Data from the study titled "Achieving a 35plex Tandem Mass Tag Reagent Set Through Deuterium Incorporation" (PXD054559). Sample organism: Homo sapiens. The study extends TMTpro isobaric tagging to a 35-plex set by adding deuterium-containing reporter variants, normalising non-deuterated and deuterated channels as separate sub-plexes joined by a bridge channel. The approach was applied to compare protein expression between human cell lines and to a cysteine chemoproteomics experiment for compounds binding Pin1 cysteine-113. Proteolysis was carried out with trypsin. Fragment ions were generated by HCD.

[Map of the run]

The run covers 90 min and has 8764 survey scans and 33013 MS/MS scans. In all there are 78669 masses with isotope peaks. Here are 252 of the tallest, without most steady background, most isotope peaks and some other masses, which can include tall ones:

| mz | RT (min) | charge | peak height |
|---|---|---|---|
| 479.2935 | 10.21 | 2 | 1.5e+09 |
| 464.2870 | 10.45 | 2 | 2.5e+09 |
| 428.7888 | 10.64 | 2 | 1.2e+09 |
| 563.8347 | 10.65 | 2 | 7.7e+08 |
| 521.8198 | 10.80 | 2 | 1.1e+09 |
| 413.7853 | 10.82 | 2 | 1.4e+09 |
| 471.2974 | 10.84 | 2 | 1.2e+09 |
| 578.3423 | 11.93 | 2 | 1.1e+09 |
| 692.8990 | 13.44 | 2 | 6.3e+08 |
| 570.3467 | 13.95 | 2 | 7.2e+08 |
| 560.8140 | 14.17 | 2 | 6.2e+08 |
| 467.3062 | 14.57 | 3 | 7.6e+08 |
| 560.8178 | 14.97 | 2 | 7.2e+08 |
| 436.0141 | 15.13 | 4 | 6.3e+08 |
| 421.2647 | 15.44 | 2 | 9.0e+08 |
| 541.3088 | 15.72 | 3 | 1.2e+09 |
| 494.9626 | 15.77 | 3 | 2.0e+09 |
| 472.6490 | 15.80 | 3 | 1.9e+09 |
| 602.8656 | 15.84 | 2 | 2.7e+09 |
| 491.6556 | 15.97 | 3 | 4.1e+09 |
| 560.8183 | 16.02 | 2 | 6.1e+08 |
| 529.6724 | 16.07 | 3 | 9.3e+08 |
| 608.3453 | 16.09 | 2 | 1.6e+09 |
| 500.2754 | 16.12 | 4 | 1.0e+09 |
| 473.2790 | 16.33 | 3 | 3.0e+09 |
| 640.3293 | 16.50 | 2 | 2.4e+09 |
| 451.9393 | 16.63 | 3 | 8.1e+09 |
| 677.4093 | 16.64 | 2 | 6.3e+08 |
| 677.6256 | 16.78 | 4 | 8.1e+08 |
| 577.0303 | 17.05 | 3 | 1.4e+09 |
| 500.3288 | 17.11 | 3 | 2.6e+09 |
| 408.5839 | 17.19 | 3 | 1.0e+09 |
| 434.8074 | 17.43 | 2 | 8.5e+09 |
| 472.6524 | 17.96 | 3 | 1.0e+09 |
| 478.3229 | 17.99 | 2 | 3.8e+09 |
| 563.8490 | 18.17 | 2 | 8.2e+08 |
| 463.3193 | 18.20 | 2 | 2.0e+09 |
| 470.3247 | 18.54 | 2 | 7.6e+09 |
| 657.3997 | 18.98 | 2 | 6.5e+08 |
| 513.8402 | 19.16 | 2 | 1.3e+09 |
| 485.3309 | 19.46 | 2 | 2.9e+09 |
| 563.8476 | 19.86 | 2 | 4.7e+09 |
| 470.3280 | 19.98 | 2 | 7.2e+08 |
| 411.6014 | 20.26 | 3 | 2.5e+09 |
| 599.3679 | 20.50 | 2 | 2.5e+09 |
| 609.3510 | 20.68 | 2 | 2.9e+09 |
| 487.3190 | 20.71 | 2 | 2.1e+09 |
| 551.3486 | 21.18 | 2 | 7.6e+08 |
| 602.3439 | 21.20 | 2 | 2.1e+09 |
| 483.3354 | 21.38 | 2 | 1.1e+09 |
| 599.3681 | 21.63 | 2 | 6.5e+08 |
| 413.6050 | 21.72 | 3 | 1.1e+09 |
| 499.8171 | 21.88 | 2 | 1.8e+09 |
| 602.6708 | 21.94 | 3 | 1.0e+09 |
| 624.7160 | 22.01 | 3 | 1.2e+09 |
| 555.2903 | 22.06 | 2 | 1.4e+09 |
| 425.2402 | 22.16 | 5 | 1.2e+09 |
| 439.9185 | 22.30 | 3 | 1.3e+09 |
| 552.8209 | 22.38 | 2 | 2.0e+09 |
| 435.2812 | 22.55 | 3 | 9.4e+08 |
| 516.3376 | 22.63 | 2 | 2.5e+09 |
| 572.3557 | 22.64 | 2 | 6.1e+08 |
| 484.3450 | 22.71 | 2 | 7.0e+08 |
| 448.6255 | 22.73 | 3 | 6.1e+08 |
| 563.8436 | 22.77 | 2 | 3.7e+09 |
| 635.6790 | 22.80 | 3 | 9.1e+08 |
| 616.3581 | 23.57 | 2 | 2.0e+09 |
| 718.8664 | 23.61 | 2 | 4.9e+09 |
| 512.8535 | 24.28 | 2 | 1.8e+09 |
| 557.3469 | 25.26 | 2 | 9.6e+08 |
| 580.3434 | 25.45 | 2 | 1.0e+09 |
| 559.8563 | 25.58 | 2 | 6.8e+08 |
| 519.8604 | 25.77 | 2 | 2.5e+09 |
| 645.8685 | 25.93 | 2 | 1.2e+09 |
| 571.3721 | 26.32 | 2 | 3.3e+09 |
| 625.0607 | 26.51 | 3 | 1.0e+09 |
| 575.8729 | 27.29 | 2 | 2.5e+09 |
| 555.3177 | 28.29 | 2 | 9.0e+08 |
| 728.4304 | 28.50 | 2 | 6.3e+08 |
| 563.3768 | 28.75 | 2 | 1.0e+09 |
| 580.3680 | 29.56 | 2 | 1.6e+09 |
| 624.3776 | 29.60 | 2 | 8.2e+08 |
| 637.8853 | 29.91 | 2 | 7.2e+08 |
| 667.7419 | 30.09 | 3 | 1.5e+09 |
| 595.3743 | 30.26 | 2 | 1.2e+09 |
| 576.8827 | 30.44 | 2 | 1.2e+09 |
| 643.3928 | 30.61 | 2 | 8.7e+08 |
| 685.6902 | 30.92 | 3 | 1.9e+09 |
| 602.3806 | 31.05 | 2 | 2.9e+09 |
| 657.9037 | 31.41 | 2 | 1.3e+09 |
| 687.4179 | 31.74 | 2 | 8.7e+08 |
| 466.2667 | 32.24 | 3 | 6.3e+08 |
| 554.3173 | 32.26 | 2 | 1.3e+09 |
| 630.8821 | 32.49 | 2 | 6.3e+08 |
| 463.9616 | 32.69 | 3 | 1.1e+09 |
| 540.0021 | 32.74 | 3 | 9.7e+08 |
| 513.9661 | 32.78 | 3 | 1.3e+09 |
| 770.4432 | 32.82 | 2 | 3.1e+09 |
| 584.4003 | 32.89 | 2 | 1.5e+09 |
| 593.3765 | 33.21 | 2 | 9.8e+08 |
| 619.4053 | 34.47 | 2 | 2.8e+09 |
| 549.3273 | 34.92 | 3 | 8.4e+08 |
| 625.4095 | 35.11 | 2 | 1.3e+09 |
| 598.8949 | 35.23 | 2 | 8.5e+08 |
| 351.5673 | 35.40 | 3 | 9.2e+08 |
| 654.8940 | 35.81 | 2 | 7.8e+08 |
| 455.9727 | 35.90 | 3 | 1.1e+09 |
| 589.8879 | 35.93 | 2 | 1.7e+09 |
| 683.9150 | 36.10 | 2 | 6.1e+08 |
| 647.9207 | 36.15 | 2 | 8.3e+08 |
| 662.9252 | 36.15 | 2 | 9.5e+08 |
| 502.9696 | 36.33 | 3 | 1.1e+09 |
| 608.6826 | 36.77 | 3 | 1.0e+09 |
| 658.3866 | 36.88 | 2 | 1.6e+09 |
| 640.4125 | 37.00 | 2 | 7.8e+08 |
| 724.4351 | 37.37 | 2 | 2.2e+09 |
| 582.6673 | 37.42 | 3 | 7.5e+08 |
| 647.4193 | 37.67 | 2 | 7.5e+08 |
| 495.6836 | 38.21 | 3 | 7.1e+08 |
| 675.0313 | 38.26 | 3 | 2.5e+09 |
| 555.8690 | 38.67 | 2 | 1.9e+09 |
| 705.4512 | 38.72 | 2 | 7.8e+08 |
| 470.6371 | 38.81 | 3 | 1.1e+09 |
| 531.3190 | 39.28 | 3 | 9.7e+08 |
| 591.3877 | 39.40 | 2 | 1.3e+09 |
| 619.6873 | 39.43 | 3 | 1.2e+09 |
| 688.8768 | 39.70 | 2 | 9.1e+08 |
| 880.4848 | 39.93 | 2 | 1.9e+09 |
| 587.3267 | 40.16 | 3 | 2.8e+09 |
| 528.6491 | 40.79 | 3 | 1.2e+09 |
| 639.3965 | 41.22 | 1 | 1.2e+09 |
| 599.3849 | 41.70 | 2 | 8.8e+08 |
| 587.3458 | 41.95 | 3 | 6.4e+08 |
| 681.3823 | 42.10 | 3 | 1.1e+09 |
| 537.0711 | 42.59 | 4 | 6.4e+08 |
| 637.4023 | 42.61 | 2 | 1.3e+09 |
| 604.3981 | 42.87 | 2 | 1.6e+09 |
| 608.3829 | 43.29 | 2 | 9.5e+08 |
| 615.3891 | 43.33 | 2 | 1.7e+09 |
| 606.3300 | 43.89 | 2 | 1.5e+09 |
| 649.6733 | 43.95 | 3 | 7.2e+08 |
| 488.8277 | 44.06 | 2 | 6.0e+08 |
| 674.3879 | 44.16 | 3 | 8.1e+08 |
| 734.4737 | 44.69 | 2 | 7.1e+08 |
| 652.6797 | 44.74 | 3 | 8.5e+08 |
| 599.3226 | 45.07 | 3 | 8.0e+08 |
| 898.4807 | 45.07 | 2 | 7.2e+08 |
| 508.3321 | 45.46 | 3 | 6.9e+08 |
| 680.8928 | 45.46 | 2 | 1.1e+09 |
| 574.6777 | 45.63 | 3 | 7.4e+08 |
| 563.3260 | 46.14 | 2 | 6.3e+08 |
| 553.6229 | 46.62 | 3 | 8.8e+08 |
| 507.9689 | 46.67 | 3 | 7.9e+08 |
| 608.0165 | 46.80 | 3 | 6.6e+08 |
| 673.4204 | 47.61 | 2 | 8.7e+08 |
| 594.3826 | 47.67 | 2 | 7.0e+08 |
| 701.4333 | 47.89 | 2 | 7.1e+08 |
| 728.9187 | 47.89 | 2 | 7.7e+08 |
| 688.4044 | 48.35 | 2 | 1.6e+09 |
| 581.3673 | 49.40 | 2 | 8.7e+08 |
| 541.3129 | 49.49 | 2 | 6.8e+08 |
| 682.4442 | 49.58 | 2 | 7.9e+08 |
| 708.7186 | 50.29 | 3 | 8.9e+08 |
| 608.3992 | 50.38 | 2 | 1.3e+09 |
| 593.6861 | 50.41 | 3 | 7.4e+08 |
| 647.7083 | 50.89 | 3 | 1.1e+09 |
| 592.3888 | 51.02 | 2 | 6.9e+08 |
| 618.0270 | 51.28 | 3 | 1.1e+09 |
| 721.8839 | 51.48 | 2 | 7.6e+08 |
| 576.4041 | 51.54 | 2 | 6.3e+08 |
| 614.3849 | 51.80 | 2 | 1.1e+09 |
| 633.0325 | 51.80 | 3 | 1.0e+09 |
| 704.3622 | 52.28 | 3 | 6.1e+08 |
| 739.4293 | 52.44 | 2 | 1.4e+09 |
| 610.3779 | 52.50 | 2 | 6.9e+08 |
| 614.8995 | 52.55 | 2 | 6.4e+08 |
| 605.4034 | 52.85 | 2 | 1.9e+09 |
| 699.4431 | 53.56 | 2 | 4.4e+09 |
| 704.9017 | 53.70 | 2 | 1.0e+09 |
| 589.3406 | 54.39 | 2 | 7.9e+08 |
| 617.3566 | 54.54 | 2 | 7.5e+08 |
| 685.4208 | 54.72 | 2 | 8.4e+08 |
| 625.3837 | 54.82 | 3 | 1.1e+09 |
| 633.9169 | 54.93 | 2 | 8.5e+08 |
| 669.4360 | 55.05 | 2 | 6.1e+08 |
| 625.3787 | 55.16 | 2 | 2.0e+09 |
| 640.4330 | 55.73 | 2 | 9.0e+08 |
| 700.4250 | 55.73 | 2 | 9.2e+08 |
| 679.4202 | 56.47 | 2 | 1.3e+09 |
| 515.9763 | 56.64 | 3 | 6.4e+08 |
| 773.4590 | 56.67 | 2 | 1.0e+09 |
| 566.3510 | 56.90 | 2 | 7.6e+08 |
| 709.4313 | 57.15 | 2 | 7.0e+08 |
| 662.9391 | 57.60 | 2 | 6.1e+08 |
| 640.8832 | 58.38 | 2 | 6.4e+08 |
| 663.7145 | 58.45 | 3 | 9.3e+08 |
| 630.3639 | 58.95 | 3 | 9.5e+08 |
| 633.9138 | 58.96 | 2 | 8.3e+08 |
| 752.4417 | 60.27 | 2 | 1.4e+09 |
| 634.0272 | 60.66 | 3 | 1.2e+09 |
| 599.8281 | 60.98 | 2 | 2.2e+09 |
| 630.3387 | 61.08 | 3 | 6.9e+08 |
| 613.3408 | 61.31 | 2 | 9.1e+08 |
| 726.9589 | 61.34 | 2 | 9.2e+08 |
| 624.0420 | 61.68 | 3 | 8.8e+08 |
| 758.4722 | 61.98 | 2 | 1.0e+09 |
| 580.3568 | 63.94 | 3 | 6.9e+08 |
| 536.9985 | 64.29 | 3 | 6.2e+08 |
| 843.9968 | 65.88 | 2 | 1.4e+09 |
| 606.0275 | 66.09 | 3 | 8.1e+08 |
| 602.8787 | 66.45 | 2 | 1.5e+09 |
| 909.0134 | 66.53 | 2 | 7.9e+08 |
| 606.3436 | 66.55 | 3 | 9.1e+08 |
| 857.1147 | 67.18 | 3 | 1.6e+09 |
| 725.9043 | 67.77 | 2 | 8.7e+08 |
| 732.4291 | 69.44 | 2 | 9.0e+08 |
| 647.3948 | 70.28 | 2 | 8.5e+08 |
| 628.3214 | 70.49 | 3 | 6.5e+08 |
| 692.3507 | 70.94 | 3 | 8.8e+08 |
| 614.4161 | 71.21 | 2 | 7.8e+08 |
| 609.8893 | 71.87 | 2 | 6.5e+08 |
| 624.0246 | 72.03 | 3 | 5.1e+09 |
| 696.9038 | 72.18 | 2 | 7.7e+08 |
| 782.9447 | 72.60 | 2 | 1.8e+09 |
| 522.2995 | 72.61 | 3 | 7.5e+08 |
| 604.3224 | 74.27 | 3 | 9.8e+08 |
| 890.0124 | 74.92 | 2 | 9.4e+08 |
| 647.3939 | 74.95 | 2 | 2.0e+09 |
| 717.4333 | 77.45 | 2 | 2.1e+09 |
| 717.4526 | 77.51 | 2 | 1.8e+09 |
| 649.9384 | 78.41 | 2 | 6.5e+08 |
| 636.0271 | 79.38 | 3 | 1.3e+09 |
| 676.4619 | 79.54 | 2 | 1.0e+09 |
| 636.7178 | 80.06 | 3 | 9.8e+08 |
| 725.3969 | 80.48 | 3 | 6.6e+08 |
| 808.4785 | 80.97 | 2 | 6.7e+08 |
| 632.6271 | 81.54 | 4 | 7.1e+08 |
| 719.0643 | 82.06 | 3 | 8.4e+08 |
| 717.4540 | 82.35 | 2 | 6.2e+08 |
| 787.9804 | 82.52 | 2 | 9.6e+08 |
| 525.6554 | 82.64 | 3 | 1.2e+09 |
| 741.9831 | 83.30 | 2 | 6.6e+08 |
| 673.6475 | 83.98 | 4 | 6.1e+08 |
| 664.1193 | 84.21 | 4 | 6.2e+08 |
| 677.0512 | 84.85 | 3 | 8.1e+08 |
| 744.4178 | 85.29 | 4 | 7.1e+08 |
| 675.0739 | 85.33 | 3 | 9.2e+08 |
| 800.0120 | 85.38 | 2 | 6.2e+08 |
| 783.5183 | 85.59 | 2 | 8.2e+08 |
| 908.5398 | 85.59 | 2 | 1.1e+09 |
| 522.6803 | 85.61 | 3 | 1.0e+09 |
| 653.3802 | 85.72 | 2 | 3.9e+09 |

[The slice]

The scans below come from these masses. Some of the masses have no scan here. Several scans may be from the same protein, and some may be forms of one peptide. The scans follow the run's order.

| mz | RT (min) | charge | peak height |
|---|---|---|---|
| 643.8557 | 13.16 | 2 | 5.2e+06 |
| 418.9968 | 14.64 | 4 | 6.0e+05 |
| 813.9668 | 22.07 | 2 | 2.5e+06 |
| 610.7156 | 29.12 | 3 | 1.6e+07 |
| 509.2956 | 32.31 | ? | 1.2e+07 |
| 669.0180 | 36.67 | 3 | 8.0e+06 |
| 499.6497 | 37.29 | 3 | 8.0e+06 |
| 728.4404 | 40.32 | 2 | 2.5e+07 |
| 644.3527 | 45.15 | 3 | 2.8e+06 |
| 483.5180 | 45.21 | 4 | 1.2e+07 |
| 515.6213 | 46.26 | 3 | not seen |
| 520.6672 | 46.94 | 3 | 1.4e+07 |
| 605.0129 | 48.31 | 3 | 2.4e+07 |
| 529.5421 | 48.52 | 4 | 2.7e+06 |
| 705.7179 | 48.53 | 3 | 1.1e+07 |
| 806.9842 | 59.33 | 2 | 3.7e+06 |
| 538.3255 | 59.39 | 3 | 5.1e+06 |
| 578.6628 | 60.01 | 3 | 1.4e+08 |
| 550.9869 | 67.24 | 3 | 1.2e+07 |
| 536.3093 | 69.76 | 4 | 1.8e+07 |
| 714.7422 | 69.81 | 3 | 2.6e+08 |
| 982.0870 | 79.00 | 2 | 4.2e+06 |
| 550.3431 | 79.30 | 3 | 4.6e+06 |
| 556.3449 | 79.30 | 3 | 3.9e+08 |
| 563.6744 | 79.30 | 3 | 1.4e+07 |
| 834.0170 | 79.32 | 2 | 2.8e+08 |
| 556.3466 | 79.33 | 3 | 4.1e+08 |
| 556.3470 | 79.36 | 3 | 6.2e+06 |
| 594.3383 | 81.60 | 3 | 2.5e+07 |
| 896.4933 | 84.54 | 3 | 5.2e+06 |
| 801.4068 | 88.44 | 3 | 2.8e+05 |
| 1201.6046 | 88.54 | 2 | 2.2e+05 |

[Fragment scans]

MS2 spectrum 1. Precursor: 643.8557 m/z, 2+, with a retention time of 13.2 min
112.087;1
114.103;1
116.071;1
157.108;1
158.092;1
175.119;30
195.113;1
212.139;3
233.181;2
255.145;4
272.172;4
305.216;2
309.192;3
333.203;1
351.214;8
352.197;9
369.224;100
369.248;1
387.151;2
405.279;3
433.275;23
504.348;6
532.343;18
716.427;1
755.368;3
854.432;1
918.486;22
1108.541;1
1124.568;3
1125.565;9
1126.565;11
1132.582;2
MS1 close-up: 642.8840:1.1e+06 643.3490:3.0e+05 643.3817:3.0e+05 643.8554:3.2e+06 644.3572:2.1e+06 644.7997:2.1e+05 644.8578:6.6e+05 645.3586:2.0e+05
Potential peptides:
1. (tmtpro)-QVPSSDPPR (secure, 99%)
Source protein: Melanoma-associated antigen B2 (MAGEB2, O15479) (or a close relative)
Labelled peaks: 112.09 = R-17 immonium, 157.11 = y(1)-18, 158.09 = y(1)-17, 175.12 = y(1), 195.11 = int(PP), 255.15 = y(2)-17, 272.17 = y(2), 305.22 = cleaved tag, 351.21 = y(3)-18, 352.20 = y(3)-17, 369.22 = y(3), 387.15 = int(PSSD), 405.28 = a(1), 433.28 = b(1), 504.35 = a(2), 532.34 = b(2), 716.43 = b(4), 755.37 = y(7), 854.43 = y(8), 918.49 = b(6)

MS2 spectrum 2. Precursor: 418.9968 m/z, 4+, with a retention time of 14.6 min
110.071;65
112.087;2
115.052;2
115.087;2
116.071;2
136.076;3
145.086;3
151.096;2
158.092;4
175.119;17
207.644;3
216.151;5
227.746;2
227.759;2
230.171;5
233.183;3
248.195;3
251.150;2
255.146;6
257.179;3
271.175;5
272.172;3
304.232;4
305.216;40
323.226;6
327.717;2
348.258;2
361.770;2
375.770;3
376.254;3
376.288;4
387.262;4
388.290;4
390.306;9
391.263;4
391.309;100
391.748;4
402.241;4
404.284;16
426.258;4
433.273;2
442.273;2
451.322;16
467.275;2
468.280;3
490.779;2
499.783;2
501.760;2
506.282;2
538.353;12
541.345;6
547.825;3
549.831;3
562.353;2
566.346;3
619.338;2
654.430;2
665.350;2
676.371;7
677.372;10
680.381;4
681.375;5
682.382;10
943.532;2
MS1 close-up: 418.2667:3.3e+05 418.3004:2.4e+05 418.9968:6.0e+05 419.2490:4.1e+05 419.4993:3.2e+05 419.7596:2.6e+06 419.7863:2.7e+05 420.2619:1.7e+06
Potential peptides:
1. (tmtpro)-VHLQSEHSK(tmtpro) (secure, 99%)
Source protein: Gamma-taxilin (TXLNG, Q9NUQ3)
Labelled peaks: 110.07 = H immonium, 271.18 = b(2)^2, 305.22 = cleaved tag, 327.72 = b(3)^2, 376.29 = a(1), 391.75 = b(4)^2, 404.28 = b(1), 426.26 = b(5)-18^2, 451.32 = y(1), 490.78 = b(6)-18^2, 499.78 = b(6)^2, 501.76 = y(6)-17^2, 538.35 = y(2), 541.35 = b(2), 654.43 = b(3)

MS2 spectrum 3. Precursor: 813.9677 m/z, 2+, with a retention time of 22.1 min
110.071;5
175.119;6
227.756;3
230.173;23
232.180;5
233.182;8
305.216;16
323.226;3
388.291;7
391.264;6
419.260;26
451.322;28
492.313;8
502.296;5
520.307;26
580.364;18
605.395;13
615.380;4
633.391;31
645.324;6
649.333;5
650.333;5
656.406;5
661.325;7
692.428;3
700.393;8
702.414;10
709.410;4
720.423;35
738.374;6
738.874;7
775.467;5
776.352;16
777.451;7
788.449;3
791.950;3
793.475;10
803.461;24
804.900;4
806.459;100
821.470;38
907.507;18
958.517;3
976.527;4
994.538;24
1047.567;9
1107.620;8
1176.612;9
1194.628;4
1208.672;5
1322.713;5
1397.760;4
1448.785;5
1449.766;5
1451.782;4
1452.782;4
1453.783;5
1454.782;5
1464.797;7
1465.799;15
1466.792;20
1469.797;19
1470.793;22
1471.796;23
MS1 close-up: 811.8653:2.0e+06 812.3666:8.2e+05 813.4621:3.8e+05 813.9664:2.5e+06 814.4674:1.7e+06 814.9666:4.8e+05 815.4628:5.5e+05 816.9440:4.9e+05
Potential peptides:
1. (tmtpro)-NTLSTPEEK(tmtpro) (secure, 99%)
Source protein: Gamma-taxilin (TXLNG, Q9NUQ3) (or a close relative)
Labelled peaks: 305.22 = cleaved tag, 391.26 = a(1), 419.26 = b(1), 451.32 = y(1), 492.31 = a(2), 502.30 = b(2)-18, 520.31 = b(2), 580.36 = y(2), 605.40 = a(3), 615.38 = b(3)-18, 633.39 = b(3), 692.43 = a(4), 702.41 = b(4)-18, 709.41 = y(3), 720.42 = b(4), 788.45 = y(4)-18, 793.48 = a(5), 803.46 = b(5)-18, 806.46 = y(4), 821.47 = b(5), 907.51 = y(5), 976.53 = y(6)-18, 994.54 = y(6), 1047.57 = b(7), 1107.62 = y(7), 1176.61 = b(8), 1208.67 = y(8)

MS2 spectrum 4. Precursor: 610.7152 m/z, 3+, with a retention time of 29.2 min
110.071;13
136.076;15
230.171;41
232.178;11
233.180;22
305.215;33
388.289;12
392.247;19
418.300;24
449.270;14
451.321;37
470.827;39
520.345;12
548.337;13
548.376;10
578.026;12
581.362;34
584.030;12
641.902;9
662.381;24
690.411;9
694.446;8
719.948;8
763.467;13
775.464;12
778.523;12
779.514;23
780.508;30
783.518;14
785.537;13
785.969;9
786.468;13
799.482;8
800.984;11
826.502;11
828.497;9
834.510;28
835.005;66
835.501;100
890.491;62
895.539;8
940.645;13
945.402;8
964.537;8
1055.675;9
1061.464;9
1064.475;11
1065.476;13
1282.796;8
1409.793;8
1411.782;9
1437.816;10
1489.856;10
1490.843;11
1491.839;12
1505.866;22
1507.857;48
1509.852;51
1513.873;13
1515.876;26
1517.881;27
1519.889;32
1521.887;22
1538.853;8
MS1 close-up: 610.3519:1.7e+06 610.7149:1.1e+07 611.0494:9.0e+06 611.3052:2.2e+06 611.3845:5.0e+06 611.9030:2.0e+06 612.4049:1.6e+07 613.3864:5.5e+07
Potential peptides:
1. (tmtpro)-SGVNLDGK(tmtpro)K(tmtpro) (secure, 99%)
Source protein: Monofunctional C1-tetrahydrofolate synthase, mitochondrial (MTHFD1L, Q6UB35)
Labelled peaks: 305.22 = cleaved tag, 392.25 = b(1), 449.27 = b(2), 451.32 = y(1), 470.83 = y(3)^2, 520.35 = a(3), 548.34 = b(3), 641.90 = y(6)^2, 662.38 = b(4), 690.41 = b(8)^2, 719.95 = y(8)^2, 775.46 = b(5), 890.49 = b(6), 940.65 = y(3), 1055.68 = y(4), 1282.80 = y(6)

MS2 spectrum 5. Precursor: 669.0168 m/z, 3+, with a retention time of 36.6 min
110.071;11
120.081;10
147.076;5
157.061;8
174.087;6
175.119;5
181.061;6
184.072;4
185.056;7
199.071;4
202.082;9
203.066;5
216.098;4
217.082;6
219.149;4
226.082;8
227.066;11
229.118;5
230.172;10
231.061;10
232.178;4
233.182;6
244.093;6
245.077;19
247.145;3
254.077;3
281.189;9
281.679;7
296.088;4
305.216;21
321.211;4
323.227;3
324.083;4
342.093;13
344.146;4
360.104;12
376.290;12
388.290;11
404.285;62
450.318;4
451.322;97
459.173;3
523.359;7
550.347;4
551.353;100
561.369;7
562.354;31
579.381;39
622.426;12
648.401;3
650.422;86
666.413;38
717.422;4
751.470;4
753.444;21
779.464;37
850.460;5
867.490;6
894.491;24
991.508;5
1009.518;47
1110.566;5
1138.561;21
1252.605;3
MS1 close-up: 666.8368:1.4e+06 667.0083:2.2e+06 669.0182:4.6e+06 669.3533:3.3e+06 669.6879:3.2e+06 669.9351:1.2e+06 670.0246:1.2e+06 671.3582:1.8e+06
Potential peptides:
1. (tmtpro)-VFVEDDENSSQK(tmtpro) (secure, 99%)
Source protein: Zinc finger and BTB domain-containing protein 21 (ZBTB21, Q9ULJ3)
Labelled peaks: 120.08 = F immonium, 174.09 = int(NS-28), 184.07 = int(NS-18), 202.08 = int(NS), 203.07 = int(DD-28), 216.10 = int(SQ), 217.08 = int(ED-28), 219.15 = int(FV-28), 226.08 = int(EN-18), 227.07 = int(ED-18), 229.12 = int(VE), 231.06 = int(DD), 244.09 = int(EN), 245.08 = int(ED), 247.15 = int(FV), 281.68 = y(2)-17^2, 305.22 = cleaved tag, 342.09 = int(EDD-18), 344.15 = int(VED), 360.10 = int(EDD), 376.29 = a(1), 404.29 = b(1), 451.32 = y(1), 459.17 = int(VEDD), 523.36 = a(2), 551.35 = b(2), 561.37 = y(2)-18, 562.35 = y(2)-17, 579.38 = y(2), 622.43 = a(3), 648.40 = y(3)-18, 650.42 = b(3), 666.41 = y(3), 751.47 = a(4), 753.44 = y(4), 779.46 = b(4), 850.46 = y(5)-17, 867.49 = y(5), 894.49 = b(5), 991.51 = b(6)-18, 1009.52 = b(6), 1110.57 = a(7), 1138.56 = b(7), 1252.61 = b(8)

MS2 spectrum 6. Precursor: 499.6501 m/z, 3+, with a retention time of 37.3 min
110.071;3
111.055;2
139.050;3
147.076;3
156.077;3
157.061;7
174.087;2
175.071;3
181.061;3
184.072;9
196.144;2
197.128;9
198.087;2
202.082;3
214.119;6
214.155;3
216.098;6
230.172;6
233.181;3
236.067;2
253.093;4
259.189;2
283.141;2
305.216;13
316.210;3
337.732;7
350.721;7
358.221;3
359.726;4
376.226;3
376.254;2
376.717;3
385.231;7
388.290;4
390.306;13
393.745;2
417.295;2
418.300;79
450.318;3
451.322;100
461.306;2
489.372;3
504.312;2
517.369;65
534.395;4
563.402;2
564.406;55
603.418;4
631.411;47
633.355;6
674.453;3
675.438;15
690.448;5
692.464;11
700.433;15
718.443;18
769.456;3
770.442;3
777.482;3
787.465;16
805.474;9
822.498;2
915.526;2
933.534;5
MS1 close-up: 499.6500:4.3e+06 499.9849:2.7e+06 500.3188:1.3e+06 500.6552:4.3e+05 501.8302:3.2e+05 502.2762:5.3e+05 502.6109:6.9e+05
Potential peptides:
1. (tmtpro)-IVNSSQLK(tmtpro) (secure, 99%)
Source protein: Protein-lysine N-methyltransferase SMYD4 (SMYD4, Q8IYR2)
Labelled peaks: 147.08 = int(SS-28), 157.06 = int(SS-18), 174.09 = int(NS-28), 175.07 = int(SS), 184.07 = int(NS-18), 198.09 = int(SQ-18), 202.08 = int(NS), 214.12 = int(VN), 216.10 = int(SQ), 305.22 = cleaved tag, 390.31 = a(1), 418.30 = b(1), 451.32 = y(1), 489.37 = a(2), 517.37 = b(2), 564.41 = y(2), 603.42 = a(3), 631.41 = b(3), 674.45 = y(3)-18, 675.44 = y(3)-17, 690.45 = a(4), 692.46 = y(3), 700.43 = b(4)-18, 718.44 = b(4), 777.48 = a(5), 787.47 = b(5)-18, 805.47 = b(5), 915.53 = b(6)-18, 933.53 = b(6)

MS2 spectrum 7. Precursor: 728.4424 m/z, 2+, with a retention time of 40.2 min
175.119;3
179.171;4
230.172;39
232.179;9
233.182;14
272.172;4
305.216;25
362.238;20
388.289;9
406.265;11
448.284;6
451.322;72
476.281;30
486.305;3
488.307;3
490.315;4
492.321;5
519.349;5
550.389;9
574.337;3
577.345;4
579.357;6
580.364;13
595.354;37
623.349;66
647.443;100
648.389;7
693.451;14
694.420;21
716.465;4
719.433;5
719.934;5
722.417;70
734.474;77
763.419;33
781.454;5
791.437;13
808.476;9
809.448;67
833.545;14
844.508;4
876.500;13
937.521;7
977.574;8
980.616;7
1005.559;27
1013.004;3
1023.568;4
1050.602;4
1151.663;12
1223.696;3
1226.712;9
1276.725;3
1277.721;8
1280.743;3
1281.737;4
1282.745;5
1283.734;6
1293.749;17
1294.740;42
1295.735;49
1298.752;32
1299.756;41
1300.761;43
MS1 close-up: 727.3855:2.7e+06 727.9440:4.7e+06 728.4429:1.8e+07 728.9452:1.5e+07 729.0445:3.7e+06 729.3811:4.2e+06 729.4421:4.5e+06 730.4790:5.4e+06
Potential peptides:
1. (tmtpro)-GNFVSPVK(tmtpro) (secure, 99%)
Source protein: Pro-cathepsin H (CTSH, P09668)
Labelled peaks: 305.22 = cleaved tag, 362.24 = b(1), 448.28 = a(2), 451.32 = y(1), 476.28 = b(2), 550.39 = y(2), 595.35 = a(3), 623.35 = b(3), 647.44 = y(3), 694.42 = a(4), 716.47 = y(4)-18, 719.93 = p-17^2, 722.42 = b(4), 734.47 = y(4), 781.45 = a(5), 791.44 = b(5)-18, 809.45 = b(5), 833.55 = y(5), 980.62 = y(6)

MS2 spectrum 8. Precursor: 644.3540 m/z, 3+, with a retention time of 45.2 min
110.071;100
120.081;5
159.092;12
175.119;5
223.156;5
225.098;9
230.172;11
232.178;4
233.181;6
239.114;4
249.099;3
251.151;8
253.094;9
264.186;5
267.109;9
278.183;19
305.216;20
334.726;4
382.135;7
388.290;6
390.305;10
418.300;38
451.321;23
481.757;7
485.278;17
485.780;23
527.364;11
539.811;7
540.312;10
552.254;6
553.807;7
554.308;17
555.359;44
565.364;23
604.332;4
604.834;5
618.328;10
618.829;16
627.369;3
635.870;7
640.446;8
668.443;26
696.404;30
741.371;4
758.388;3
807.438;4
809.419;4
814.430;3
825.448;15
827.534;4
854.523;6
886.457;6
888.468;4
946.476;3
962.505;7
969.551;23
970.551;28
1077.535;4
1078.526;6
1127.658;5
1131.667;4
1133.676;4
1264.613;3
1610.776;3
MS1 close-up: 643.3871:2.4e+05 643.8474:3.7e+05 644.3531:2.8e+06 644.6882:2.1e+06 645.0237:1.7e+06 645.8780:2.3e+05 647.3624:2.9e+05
Potential peptides:
1. (tmtpro)-LHLWDHEMNK(tmtpro) (secure, 99%)
Source protein: Exostosin-2 (EXT2, Q93063)
Labelled peaks: 110.07 = H immonium, 159.09 = W immonium, 223.16 = int(HL-28), 225.10 = int(DH-28), 239.11 = int(HE-28), 249.10 = int(HE-18), 251.15 = int(HL), 253.09 = int(DH), 267.11 = int(HE), 278.18 = b(2)^2, 305.22 = cleaved tag, 334.73 = b(3)^2, 382.14 = int(DHE), 390.31 = a(1), 418.30 = b(1), 451.32 = y(1), 481.76 = y(5)^2, 485.28 = b(5)^2, 527.36 = a(2), 552.25 = int(HLWD), 553.81 = b(6)^2, 555.36 = b(2), 565.36 = y(2), 618.33 = b(7)^2, 618.83 = b(7)^2 M+1, 640.45 = a(3), 668.44 = b(3), 696.40 = y(3), 807.44 = y(4)-18, 825.45 = y(4), 854.52 = b(4), 962.51 = y(5), 969.55 = b(5), 970.55 = b(5) M+1, 1077.54 = y(6)

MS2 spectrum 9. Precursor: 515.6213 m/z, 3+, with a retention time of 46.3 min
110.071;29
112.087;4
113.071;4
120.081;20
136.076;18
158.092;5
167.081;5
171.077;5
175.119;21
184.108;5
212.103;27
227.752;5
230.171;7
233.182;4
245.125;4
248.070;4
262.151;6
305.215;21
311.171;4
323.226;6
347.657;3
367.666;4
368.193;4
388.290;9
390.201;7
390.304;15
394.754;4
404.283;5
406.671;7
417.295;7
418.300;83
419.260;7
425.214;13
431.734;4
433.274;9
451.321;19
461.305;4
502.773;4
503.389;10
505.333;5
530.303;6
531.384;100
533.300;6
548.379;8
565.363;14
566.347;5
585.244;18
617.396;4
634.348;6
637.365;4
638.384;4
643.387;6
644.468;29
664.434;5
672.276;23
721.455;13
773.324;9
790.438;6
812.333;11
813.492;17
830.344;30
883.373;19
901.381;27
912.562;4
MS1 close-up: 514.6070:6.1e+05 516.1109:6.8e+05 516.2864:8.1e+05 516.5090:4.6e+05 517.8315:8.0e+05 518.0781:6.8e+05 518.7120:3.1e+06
Potential peptides:
1. (tmtpro)-LIIAGTSC(cam)YSR (secure, 99%)
Source protein: Serine hydroxymethyltransferase, cytosolic (SHMT1, P34896)
Labelled peaks: 112.09 = R-17 immonium, 136.08 = Y immonium, 158.09 = y(1)-17, 175.12 = y(1), 245.13 = y(2)-17, 248.07 = int(SC(cam)), 262.15 = y(2), 305.22 = cleaved tag, 390.30 = a(1), 406.67 = y(7)-18^2, 418.30 = b(1), 425.21 = y(3), 503.39 = a(2), 531.38 = b(2), 585.24 = y(4), 644.47 = b(3), 672.28 = y(5), 773.32 = y(6), 812.33 = y(7)-18, 830.34 = y(7), 883.37 = y(8)-18, 901.38 = y(8)

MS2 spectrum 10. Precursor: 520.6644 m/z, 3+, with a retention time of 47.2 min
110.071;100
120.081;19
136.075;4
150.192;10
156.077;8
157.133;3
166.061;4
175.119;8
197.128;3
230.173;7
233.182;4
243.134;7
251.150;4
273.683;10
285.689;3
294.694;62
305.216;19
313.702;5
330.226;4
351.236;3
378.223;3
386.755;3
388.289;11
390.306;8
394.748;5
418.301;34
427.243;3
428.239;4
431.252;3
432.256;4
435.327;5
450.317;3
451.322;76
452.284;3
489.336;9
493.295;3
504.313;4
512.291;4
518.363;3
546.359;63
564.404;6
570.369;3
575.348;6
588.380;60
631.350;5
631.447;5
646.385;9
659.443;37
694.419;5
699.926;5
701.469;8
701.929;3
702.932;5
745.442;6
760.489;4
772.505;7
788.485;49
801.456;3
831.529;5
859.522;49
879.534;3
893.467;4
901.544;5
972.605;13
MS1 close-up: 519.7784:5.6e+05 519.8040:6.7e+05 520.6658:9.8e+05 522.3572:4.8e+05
Potential peptides:
1. (tmtpro)-LQLEAIHK(tmtpro) (secure, 99%)
Source protein: General transcription factor 3C polypeptide 2 (GTF3C2, Q8WUA4)
Labelled peaks: 110.07 = H immonium, 243.13 = int(LE), 251.15 = int(IH), 294.69 = y(2)^2, 305.22 = cleaved tag, 351.24 = y(3)^2, 386.76 = y(4)^2, 390.31 = a(1), 418.30 = b(1), 451.32 = y(1), 518.36 = a(2), 546.36 = b(2), 570.37 = y(2)-18, 588.38 = y(2), 631.45 = a(3), 659.44 = b(3), 701.47 = y(3), 760.49 = a(4), 772.51 = y(4), 788.49 = b(4), 831.53 = a(5), 859.52 = b(5), 901.54 = y(5), 972.61 = b(6)
Probable second peptide in the scan: (tmtpro)-AQAALAVNISAAR (3+, m/z 520.64): 175.12 = y(1), 504.31 = b(2), 575.35 = b(3), 631.35 = y(6), 646.39 = b(4), 801.46 = y(8)

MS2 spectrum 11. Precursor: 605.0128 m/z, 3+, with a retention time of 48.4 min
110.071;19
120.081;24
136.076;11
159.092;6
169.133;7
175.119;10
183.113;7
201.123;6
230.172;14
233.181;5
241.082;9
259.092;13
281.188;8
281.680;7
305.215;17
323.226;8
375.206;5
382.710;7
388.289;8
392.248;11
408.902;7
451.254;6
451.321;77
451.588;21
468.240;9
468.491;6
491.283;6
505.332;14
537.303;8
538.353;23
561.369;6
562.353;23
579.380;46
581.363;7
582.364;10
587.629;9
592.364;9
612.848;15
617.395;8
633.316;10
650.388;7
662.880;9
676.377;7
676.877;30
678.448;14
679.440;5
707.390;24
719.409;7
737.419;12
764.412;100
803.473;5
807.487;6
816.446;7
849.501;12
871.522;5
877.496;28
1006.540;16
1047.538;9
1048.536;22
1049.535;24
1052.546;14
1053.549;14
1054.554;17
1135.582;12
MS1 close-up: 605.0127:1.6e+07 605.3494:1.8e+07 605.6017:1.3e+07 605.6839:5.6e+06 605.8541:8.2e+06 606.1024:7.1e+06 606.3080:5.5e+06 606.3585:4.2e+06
Potential peptides:
1. (tmtpro)-SLSDGLEEVQK(tmtpro) (secure, 99%)
Source protein: Metaxin-2 (MTX2, O75431)
Labelled peaks: 183.11 = int(LS-18), 201.12 = int(LS), 241.08 = int(EE-18), 259.09 = int(EE), 281.68 = y(2)-17^2, 305.22 = cleaved tag, 392.25 = b(1), 451.32 = y(1), 505.33 = b(2), 561.37 = y(2)-18, 562.35 = y(2)-17, 579.38 = y(2), 592.36 = b(3), 678.45 = y(3), 707.39 = b(4), 764.41 = b(5), 807.49 = y(4), 849.50 = a(6), 877.50 = b(6), 1006.54 = b(7), 1135.58 = b(8)

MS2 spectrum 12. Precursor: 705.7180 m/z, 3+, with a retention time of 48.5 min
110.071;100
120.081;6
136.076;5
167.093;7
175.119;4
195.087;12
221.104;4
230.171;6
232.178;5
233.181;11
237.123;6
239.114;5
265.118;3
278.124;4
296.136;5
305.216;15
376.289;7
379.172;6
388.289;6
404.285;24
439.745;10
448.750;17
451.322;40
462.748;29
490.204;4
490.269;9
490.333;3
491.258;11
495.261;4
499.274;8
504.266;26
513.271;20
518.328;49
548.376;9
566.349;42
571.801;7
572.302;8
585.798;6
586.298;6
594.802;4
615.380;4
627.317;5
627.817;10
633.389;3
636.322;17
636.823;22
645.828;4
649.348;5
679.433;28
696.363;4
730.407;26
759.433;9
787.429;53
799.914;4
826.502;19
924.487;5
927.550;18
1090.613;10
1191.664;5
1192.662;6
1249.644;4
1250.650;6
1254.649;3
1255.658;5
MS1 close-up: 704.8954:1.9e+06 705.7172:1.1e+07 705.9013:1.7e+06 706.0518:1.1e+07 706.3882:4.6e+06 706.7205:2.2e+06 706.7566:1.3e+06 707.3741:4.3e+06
Potential peptides:
1. (tmtpro)-VNPN(deam)GHTYTFIDK(tmtpro) (secure, 99%)
Source protein: Melanoma-associated antigen B2 (MAGEB2, O15479)
Labelled peaks: 110.07 = H immonium, 120.08 = F immonium, 136.08 = Y immonium, 167.09 = int(GH-28), 195.09 = int(GH), 221.10 = int(HT-18), 237.12 = int(TY-28), 239.11 = int(HT), 265.12 = int(TY), 278.12 = int(GHT-18), 296.14 = int(GHT), 305.22 = cleaved tag, 376.29 = a(1), 404.29 = b(1), 451.32 = y(1), 462.75 = b(6)^2, 490.33 = a(2), 504.27 = b(7)-18^2, 513.27 = b(7)^2, 518.33 = b(2), 566.35 = y(2), 585.80 = b(8)-18^2, 586.30 = b(8)-18^2 M+1, 594.80 = b(8)^2, 615.38 = b(3), 636.32 = b(9)-18^2, 636.82 = b(9)-18^2 M+1, 679.43 = y(3), 730.41 = b(4), 759.43 = a(5), 787.43 = b(5), 826.50 = y(4), 924.49 = b(6), 927.55 = y(5), 1090.61 = y(6), 1191.66 = y(7), 1192.66 = y(7) M+1

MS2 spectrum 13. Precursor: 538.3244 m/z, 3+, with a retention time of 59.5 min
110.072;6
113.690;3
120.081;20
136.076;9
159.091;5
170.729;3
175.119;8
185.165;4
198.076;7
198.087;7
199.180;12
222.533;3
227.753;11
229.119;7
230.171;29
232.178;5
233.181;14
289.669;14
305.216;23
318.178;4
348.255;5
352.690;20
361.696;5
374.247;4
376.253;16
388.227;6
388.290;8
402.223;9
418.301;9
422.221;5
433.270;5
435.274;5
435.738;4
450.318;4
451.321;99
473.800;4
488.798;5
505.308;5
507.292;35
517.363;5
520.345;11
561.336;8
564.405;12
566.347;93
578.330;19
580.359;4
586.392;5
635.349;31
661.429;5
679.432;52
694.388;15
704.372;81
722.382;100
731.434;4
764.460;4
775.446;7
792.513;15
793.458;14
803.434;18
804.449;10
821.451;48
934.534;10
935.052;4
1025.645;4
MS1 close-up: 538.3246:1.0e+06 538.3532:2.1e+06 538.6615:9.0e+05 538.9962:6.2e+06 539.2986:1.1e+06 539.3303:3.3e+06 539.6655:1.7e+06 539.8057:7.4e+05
Potential peptides:
1. (tmtpro)-AMAGSVLLDK(tmtpro) (secure, 99%)
Source protein: Cytoplasmic FMR1-interacting protein 2 (CYFIP2, Q96F07)
Labelled peaks: 229.12 = int(LD), 305.22 = cleaved tag, 348.26 = a(1), 376.25 = b(1), 451.32 = y(1), 507.29 = b(2), 566.35 = y(2), 578.33 = b(3), 635.35 = b(4), 679.43 = y(3), 694.39 = a(5), 704.37 = b(5)-18, 722.38 = b(5), 792.51 = y(4), 793.46 = a(6), 803.43 = b(6)-18, 821.45 = b(6), 934.53 = b(7)

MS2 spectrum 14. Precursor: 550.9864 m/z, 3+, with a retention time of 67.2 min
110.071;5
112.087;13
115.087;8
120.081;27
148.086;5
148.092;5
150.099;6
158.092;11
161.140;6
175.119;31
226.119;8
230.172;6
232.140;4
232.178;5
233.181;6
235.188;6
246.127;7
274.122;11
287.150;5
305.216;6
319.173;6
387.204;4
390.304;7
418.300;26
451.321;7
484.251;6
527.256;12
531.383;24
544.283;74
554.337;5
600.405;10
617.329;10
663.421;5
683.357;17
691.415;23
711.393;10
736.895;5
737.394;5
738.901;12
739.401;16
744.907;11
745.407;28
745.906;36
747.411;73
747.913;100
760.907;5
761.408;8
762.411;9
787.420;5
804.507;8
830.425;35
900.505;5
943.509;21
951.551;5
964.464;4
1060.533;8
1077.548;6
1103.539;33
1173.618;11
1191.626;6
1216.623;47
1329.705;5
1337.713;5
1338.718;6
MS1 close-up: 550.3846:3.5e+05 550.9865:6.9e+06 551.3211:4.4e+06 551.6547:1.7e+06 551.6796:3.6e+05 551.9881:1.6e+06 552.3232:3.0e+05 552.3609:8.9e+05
Potential peptides:
1. (tmtpro)-ILC(cam)LFRPQSGR (secure, 99%)
Source protein: 5-hydroxymethyl-dUMP N-hydrolase (DNPH1, O43598)
Labelled peaks: 112.09 = R-17 immonium, 120.08 = F immonium, 158.09 = y(1)-17, 175.12 = y(1), 226.12 = int(PQ), 232.14 = y(2), 246.13 = int(LC(cam)-28), 274.12 = int(LC(cam)), 305.22 = cleaved tag, 319.17 = y(3), 387.20 = int(LC(cam)L), 390.30 = a(1), 418.30 = b(1), 527.26 = y(5)-17, 531.38 = b(2), 544.28 = y(5), 554.34 = b(6)^2, 617.33 = y(10)^2, 663.42 = a(3), 683.36 = y(6)-17, 691.42 = b(3), 804.51 = b(4), 830.43 = y(7)-17, 943.51 = y(8)-17, 1103.54 = y(9)-17, 1216.62 = y(10)-17

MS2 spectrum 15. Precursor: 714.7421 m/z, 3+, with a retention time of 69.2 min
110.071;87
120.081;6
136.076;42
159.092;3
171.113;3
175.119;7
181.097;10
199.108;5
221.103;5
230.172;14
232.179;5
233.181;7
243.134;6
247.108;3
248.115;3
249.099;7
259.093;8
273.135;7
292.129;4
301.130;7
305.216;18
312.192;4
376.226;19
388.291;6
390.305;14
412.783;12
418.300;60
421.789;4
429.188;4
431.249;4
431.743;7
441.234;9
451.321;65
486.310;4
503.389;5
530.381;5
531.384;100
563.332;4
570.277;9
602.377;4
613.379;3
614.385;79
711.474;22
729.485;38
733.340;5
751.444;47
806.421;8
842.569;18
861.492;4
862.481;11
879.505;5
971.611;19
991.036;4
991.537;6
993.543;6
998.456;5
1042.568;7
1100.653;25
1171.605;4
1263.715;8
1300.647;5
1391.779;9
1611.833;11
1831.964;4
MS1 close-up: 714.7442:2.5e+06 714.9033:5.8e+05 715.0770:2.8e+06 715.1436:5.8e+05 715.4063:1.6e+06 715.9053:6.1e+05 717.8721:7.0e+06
Potential peptides:
1. (tmtpro)-IIPTLEEYQHYK(tmtpro) (secure, 99%)
Source protein: Isoform 3 of Heterogeneous nuclear ribonucleoprotein K (HNRNPK, P61978-3)
Labelled peaks: 110.07 = H immonium, 136.08 = Y immonium, 171.11 = int(PT-28), 181.10 = int(PT-18), 199.11 = int(PT), 243.13 = int(LE), 259.09 = int(EE), 273.14 = int(HY-28), 292.13 = int(YQ), 301.13 = int(HY), 305.22 = cleaved tag, 312.19 = int(IPT), 376.23 = y(3)^2, 390.31 = a(1), 418.30 = b(1), 429.19 = int(YQH), 431.74 = y(4)-17^2, 441.23 = int(PTLE), 451.32 = y(1), 503.39 = a(2), 531.38 = b(2), 570.28 = int(PTLEE), 614.39 = y(2), 711.47 = b(4)-18, 729.49 = b(4), 733.34 = int(PTLEEY), 751.44 = y(3), 806.42 = y(10)^2, 842.57 = b(5), 861.49 = y(4)-18, 862.48 = y(4)-17, 879.51 = y(4), 971.61 = b(6), 1042.57 = y(5), 1100.65 = b(7), 1171.61 = y(6), 1263.72 = b(8), 1300.65 = y(7), 1391.78 = b(9), 1611.83 = y(10)

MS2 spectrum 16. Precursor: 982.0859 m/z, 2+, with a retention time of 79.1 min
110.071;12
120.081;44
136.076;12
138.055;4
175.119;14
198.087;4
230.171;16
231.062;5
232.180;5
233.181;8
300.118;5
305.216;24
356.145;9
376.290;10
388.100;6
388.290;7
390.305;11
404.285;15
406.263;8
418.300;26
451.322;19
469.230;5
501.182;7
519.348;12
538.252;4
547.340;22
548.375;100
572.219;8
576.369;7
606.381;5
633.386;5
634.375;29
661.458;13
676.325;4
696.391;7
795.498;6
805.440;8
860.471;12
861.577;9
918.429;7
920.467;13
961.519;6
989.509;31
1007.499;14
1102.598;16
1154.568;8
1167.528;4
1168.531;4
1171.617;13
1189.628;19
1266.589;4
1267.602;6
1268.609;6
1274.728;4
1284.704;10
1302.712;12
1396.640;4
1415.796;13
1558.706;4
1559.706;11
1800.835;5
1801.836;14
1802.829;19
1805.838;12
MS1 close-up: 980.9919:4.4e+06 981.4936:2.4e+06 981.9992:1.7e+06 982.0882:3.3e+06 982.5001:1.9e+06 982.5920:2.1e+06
Potential peptides:
1. (tmtpro)-IESPEEISLLPK(tmtpro) (secure, 99%)
Source protein: 5-formyltetrahydrofolate cyclo-ligase (MTHFS, P49914)
Labelled peaks: 305.22 = cleaved tag, 356.15 = int(PEE), 390.31 = a(1), 418.30 = b(1), 451.32 = y(1), 469.23 = int(PEEI), 519.35 = a(2), 547.34 = b(2), 548.38 = y(2), 606.38 = a(3), 634.38 = b(3), 661.46 = y(3), 860.47 = b(5), 861.58 = y(5), 961.52 = a(6), 989.51 = b(6), 1102.60 = b(7), 1171.62 = b(8)-18, 1189.63 = b(8), 1284.70 = b(9)-18, 1302.71 = b(9), 1415.80 = b(10)

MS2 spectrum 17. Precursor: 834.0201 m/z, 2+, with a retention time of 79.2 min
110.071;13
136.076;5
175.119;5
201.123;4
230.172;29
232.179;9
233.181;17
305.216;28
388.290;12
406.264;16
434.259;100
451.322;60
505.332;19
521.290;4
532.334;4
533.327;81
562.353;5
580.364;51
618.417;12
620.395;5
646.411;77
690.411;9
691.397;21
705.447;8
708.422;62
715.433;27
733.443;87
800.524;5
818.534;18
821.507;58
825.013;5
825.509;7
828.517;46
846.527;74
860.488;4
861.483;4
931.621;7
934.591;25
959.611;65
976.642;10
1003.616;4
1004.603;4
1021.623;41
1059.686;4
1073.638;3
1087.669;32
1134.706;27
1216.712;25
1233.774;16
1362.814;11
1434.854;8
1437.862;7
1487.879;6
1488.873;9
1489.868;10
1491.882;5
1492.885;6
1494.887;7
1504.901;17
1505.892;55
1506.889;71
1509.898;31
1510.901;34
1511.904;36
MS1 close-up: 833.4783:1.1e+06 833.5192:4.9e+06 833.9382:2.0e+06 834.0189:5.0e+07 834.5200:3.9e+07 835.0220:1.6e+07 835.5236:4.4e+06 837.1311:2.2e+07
Potential peptides:
1. (tmtpro)-EVLSLLQEK(tmtpro) (secure, 99%)
Source protein: Monofunctional C1-tetrahydrofolate synthase, mitochondrial (MTHFD1L, Q6UB35)
Labelled peaks: 201.12 = int(LS), 305.22 = cleaved tag, 406.26 = a(1), 434.26 = b(1), 451.32 = y(1), 505.33 = a(2), 533.33 = b(2), 562.35 = y(2)-18, 580.36 = y(2), 618.42 = a(3), 646.41 = b(3), 690.41 = y(3)-18, 691.40 = y(3)-17, 705.45 = a(4), 708.42 = y(3), 715.43 = b(4)-18, 733.44 = b(4), 818.53 = a(5), 821.51 = y(4), 825.01 = p-18^2, 825.51 = p-17^2, 828.52 = b(5)-18, 846.53 = b(5), 931.62 = a(6), 934.59 = y(5), 959.61 = b(6), 1003.62 = y(6)-18, 1004.60 = y(6)-17, 1021.62 = y(6), 1087.67 = b(7), 1134.71 = y(7), 1216.71 = b(8), 1233.77 = y(8)

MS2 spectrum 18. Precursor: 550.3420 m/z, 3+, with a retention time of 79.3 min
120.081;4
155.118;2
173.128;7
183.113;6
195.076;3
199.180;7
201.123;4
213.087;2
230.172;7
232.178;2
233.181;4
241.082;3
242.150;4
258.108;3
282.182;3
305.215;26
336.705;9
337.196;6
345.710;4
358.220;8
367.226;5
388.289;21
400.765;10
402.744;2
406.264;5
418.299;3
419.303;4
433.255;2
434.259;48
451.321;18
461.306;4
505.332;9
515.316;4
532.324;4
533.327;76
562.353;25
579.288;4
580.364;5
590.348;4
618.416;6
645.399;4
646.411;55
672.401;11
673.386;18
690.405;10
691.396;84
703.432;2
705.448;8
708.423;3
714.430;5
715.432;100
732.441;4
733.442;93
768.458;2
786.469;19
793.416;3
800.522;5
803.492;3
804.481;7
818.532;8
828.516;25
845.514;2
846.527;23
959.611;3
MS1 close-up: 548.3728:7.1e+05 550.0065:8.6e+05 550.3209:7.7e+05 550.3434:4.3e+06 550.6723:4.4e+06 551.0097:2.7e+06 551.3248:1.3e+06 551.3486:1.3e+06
Compared with scan 17, the neutral mass is about 18.02 Da lighter. Recurring here: scan 17's b(1), b(2), b(3), b(4), b(5), b(6) and y(1). Moved by the same mass: scan 17's y(2) to 562.35, y(4) to 803.49.
Potential peptides:
1. (tmtpro)-EVLSLLQE(-h2o)K(tmtpro) (favoured, 80%)
Source protein: Monofunctional C1-tetrahydrofolate synthase, mitochondrial (MTHFD1L, Q6UB35), if the peptide is right
Labelled peaks: 173.13 = int(LS-28), 183.11 = int(LS-18), 201.12 = int(LS), 242.15 = int(LQ), 305.22 = cleaved tag, 336.71 = y(3)-18^2, 337.20 = y(3)-17^2, 345.71 = y(3)^2, 406.26 = a(1), 434.26 = b(1), 451.32 = y(1), 505.33 = a(2), 515.32 = b(2)-18, 533.33 = b(2), 562.35 = y(2), 618.42 = a(3), 646.41 = b(3), 672.40 = y(3)-18, 673.39 = y(3)-17, 705.45 = a(4), 715.43 = b(4)-18, 733.44 = b(4), 786.47 = y(4)-17, 803.49 = y(4), 818.53 = a(5), 828.52 = b(5)-18, 846.53 = b(5), 959.61 = b(6)

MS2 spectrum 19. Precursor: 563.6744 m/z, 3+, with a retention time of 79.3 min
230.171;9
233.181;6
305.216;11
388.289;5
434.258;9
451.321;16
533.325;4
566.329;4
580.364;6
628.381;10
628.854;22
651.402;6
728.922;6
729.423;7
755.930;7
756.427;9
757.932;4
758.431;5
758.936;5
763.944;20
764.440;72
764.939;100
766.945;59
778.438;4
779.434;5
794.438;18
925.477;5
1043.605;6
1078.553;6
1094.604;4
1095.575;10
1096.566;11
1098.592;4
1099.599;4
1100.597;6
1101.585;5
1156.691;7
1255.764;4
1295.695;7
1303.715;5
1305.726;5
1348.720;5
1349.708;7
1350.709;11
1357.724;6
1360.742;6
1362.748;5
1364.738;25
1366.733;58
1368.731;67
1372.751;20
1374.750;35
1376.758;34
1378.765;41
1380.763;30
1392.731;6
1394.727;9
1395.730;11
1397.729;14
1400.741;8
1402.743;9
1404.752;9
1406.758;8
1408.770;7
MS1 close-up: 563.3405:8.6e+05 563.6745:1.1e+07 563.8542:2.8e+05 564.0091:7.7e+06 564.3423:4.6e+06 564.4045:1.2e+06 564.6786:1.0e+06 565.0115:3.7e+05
Potential peptides: not identified

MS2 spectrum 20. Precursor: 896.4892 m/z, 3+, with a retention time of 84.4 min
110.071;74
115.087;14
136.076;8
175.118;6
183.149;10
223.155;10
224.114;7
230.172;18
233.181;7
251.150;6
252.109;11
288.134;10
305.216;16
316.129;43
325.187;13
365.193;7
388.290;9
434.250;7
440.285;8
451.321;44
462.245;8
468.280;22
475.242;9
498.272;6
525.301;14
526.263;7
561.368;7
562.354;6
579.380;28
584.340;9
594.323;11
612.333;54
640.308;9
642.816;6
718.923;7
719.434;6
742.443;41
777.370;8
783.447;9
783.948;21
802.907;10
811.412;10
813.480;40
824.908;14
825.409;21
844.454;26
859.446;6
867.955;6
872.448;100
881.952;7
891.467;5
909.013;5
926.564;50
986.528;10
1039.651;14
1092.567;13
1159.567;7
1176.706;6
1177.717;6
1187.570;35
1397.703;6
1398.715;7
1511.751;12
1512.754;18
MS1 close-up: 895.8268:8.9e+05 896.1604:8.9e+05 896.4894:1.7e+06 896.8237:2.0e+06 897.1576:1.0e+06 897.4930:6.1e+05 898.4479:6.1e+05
Potential peptides:
1. (tmtpro)-YGSPYPW(diox)PLNHILAYQK(tmtpro) (probable, 90%)
Source protein: Metaxin-2 (MTX2, O75431)
Labelled peaks: 110.07 = H immonium, 136.08 = Y immonium, 223.16 = int(HI-28), 224.11 = int(NH-28), 251.15 = int(HI), 252.11 = int(NH), 288.13 = int(PW(diox)-28), 305.22 = cleaved tag, 316.13 = int(PW(diox)), 325.19 = int(PLN), 365.19 = int(LNH), 440.29 = a(1), 451.32 = y(1), 462.25 = int(PLNH), 468.28 = b(1), 525.30 = b(2), 526.26 = int(PW(diox)PL), 561.37 = y(2)-18, 562.35 = y(2)-17, 579.38 = y(2), 584.34 = a(3), 594.32 = b(3)-18, 612.33 = b(3), 640.31 = int(PW(diox)PLN), 742.44 = y(3), 777.37 = int(PW(diox)PLNH), 813.48 = y(4), 824.91 = b(11)^2, 825.41 = b(11)^2 M+1, 844.45 = a(5), 872.45 = b(5), 926.56 = y(5), 1039.65 = y(6), 1176.71 = y(7), 1177.72 = y(7) M+1, 1187.57 = b(7), 1397.70 = b(9), 1398.72 = b(9) M+1, 1511.75 = b(10), 1512.75 = b(10) M+1

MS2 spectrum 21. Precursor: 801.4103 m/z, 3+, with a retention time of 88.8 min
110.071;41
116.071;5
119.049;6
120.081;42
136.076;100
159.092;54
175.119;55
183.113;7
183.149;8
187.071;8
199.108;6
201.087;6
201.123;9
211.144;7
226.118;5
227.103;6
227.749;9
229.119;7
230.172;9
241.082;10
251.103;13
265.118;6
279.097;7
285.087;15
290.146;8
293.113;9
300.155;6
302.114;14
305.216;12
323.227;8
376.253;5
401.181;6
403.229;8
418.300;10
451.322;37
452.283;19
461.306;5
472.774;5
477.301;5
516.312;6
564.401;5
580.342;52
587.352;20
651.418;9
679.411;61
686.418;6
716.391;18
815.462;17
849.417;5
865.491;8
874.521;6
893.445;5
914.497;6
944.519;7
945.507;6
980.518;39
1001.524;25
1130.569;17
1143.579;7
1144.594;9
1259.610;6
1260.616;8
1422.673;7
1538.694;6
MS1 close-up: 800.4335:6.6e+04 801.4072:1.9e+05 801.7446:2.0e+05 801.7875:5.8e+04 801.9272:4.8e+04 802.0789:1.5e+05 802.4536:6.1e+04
Potential peptides:
1. (tmtpro)-FQVWDYEEGEVEALLDR (probable, 90%)
Source protein: 5-hydroxymethyl-dUMP N-hydrolase (DNPH1, O43598)
Labelled peaks: 120.08 = F immonium, 136.08 = Y immonium, 159.09 = W immonium, 175.12 = y(1), 187.07 = int(EG), 201.09 = int(EA), 201.12 = int(EV-28), 229.12 = int(EV), 251.10 = int(DY-28), 265.12 = int(YE-28), 279.10 = int(DY), 290.15 = y(2), 293.11 = int(YE), 300.16 = int(VEA), 302.11 = int(WD), 305.22 = cleaved tag, 401.18 = int(VWD), 403.23 = y(3), 452.28 = b(1), 516.31 = y(4), 580.34 = b(2), 587.35 = y(5), 651.42 = a(3), 679.41 = b(3), 716.39 = y(6), 815.46 = y(7), 865.49 = b(4), 980.52 = b(5), 1001.52 = y(9), 1130.57 = y(10), 1143.58 = b(6), 1259.61 = y(11), 1260.62 = y(11) M+1, 1422.67 = y(12)

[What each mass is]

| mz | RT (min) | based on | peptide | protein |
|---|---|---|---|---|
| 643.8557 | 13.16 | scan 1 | (tmtpro)-QVPSSDPPR | MAGEB2 (or a close relative) |
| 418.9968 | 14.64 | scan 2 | (tmtpro)-VHLQSEHSK(tmtpro) | TXLNG |
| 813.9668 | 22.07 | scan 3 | (tmtpro)-NTLSTPEEK(tmtpro) | TXLNG (or a close relative) |
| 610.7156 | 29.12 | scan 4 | (tmtpro)-SGVNLDGK(tmtpro)K(tmtpro) | MTHFD1L |
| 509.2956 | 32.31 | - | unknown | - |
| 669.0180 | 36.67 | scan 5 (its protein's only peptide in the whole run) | (tmtpro)-VFVEDDENSSQK(tmtpro) | ZBTB21 (rests on one peptide) |
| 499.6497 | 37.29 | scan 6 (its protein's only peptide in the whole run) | (tmtpro)-IVNSSQLK(tmtpro) | SMYD4 (rests on one peptide) |
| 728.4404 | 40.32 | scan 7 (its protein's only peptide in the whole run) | (tmtpro)-GNFVSPVK(tmtpro) | CTSH (rests on one peptide) |
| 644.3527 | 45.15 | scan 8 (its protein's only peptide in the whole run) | (tmtpro)-LHLWDHEMNK(tmtpro) | EXT2 (rests on one peptide) |
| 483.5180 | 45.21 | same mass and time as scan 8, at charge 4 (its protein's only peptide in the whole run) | (tmtpro)-LHLWDHEMNK(tmtpro) | EXT2 (rests on one peptide) |
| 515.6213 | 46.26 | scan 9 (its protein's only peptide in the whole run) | (tmtpro)-LIIAGTSC(cam)YSR | SHMT1 (rests on one peptide) |
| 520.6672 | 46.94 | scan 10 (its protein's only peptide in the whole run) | (tmtpro)-LQLEAIHK(tmtpro) | GTF3C2 (rests on one peptide) |
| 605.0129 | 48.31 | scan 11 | (tmtpro)-SLSDGLEEVQK(tmtpro) | MTX2 |
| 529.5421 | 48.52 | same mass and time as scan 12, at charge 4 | (tmtpro)-VNPN(deam)GHTYTFIDK(tmtpro) | MAGEB2 |
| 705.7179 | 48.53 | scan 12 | (tmtpro)-VNPN(deam)GHTYTFIDK(tmtpro) | MAGEB2 |
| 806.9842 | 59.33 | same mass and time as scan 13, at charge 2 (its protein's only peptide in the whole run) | (tmtpro)-AMAGSVLLDK(tmtpro) | CYFIP2 (rests on one peptide) |
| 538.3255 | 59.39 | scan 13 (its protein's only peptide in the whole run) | (tmtpro)-AMAGSVLLDK(tmtpro) | CYFIP2 (rests on one peptide) |
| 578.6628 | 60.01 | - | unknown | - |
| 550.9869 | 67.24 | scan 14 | (tmtpro)-ILC(cam)LFRPQSGR | DNPH1 |
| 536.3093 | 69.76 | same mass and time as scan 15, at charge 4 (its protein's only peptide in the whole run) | (tmtpro)-IIPTLEEYQHYK(tmtpro) | HNRNPK (rests on one peptide) |
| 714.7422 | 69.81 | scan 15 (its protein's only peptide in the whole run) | (tmtpro)-IIPTLEEYQHYK(tmtpro) | HNRNPK (rests on one peptide) |
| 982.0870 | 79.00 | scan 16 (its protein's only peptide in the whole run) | (tmtpro)-IESPEEISLLPK(tmtpro) | MTHFS (rests on one peptide) |
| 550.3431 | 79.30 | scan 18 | (tmtpro)-EVLSLLQE(-h2o)K(tmtpro) (uncertain) | MTHFD1L, if the peptide is right |
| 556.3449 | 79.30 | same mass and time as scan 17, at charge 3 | (tmtpro)-EVLSLLQEK(tmtpro) | MTHFD1L |
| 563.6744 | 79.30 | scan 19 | unknown | - |
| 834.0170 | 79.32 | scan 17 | (tmtpro)-EVLSLLQEK(tmtpro) | MTHFD1L |
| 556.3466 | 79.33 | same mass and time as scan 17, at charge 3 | (tmtpro)-EVLSLLQEK(tmtpro) | MTHFD1L |
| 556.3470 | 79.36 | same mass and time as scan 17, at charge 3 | (tmtpro)-EVLSLLQEK(tmtpro) | MTHFD1L |
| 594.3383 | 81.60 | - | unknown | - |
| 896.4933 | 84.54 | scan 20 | (tmtpro)-YGSPYPW(diox)PLNHILAYQK(tmtpro) | MTX2 |
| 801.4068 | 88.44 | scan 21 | (tmtpro)-FQVWDYEEGEVEALLDR | DNPH1 |
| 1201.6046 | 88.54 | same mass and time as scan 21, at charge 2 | (tmtpro)-FQVWDYEEGEVEALLDR | DNPH1 |

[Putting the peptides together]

- Scans 1 and 12: 2 peptides of Melanoma-associated antigen B2 (MAGEB2, O15479). These scans cover residues 171-183 and 262-270 of its 319 residues. 1 of the peptides could also come from a close relative.
- Scans 2 and 3: 2 peptides of Gamma-taxilin (TXLNG, Q9NUQ3). These scans cover residues 147-155 and 192-200 of its 528 residues. 1 of the peptides could also come from a close relative.
- Scans 4 and 17: 2 peptides of Monofunctional C1-tetrahydrofolate synthase, mitochondrial (MTHFD1L, Q6UB35). These scans cover residues 84-92 and 214-222 of its 978 residues. Scan 18 may belong here too.
- Scans 11 and 20: 2 peptides of Metaxin-2 (MTX2, O75431). These scans cover residues 98-108 and 145-161 of its 263 residues.
- Scans 14 and 21: 2 peptides of 5-hydroxymethyl-dUMP N-hydrolase (DNPH1, O43598). These scans cover residues 115-125 and 140-156 of its 174 residues.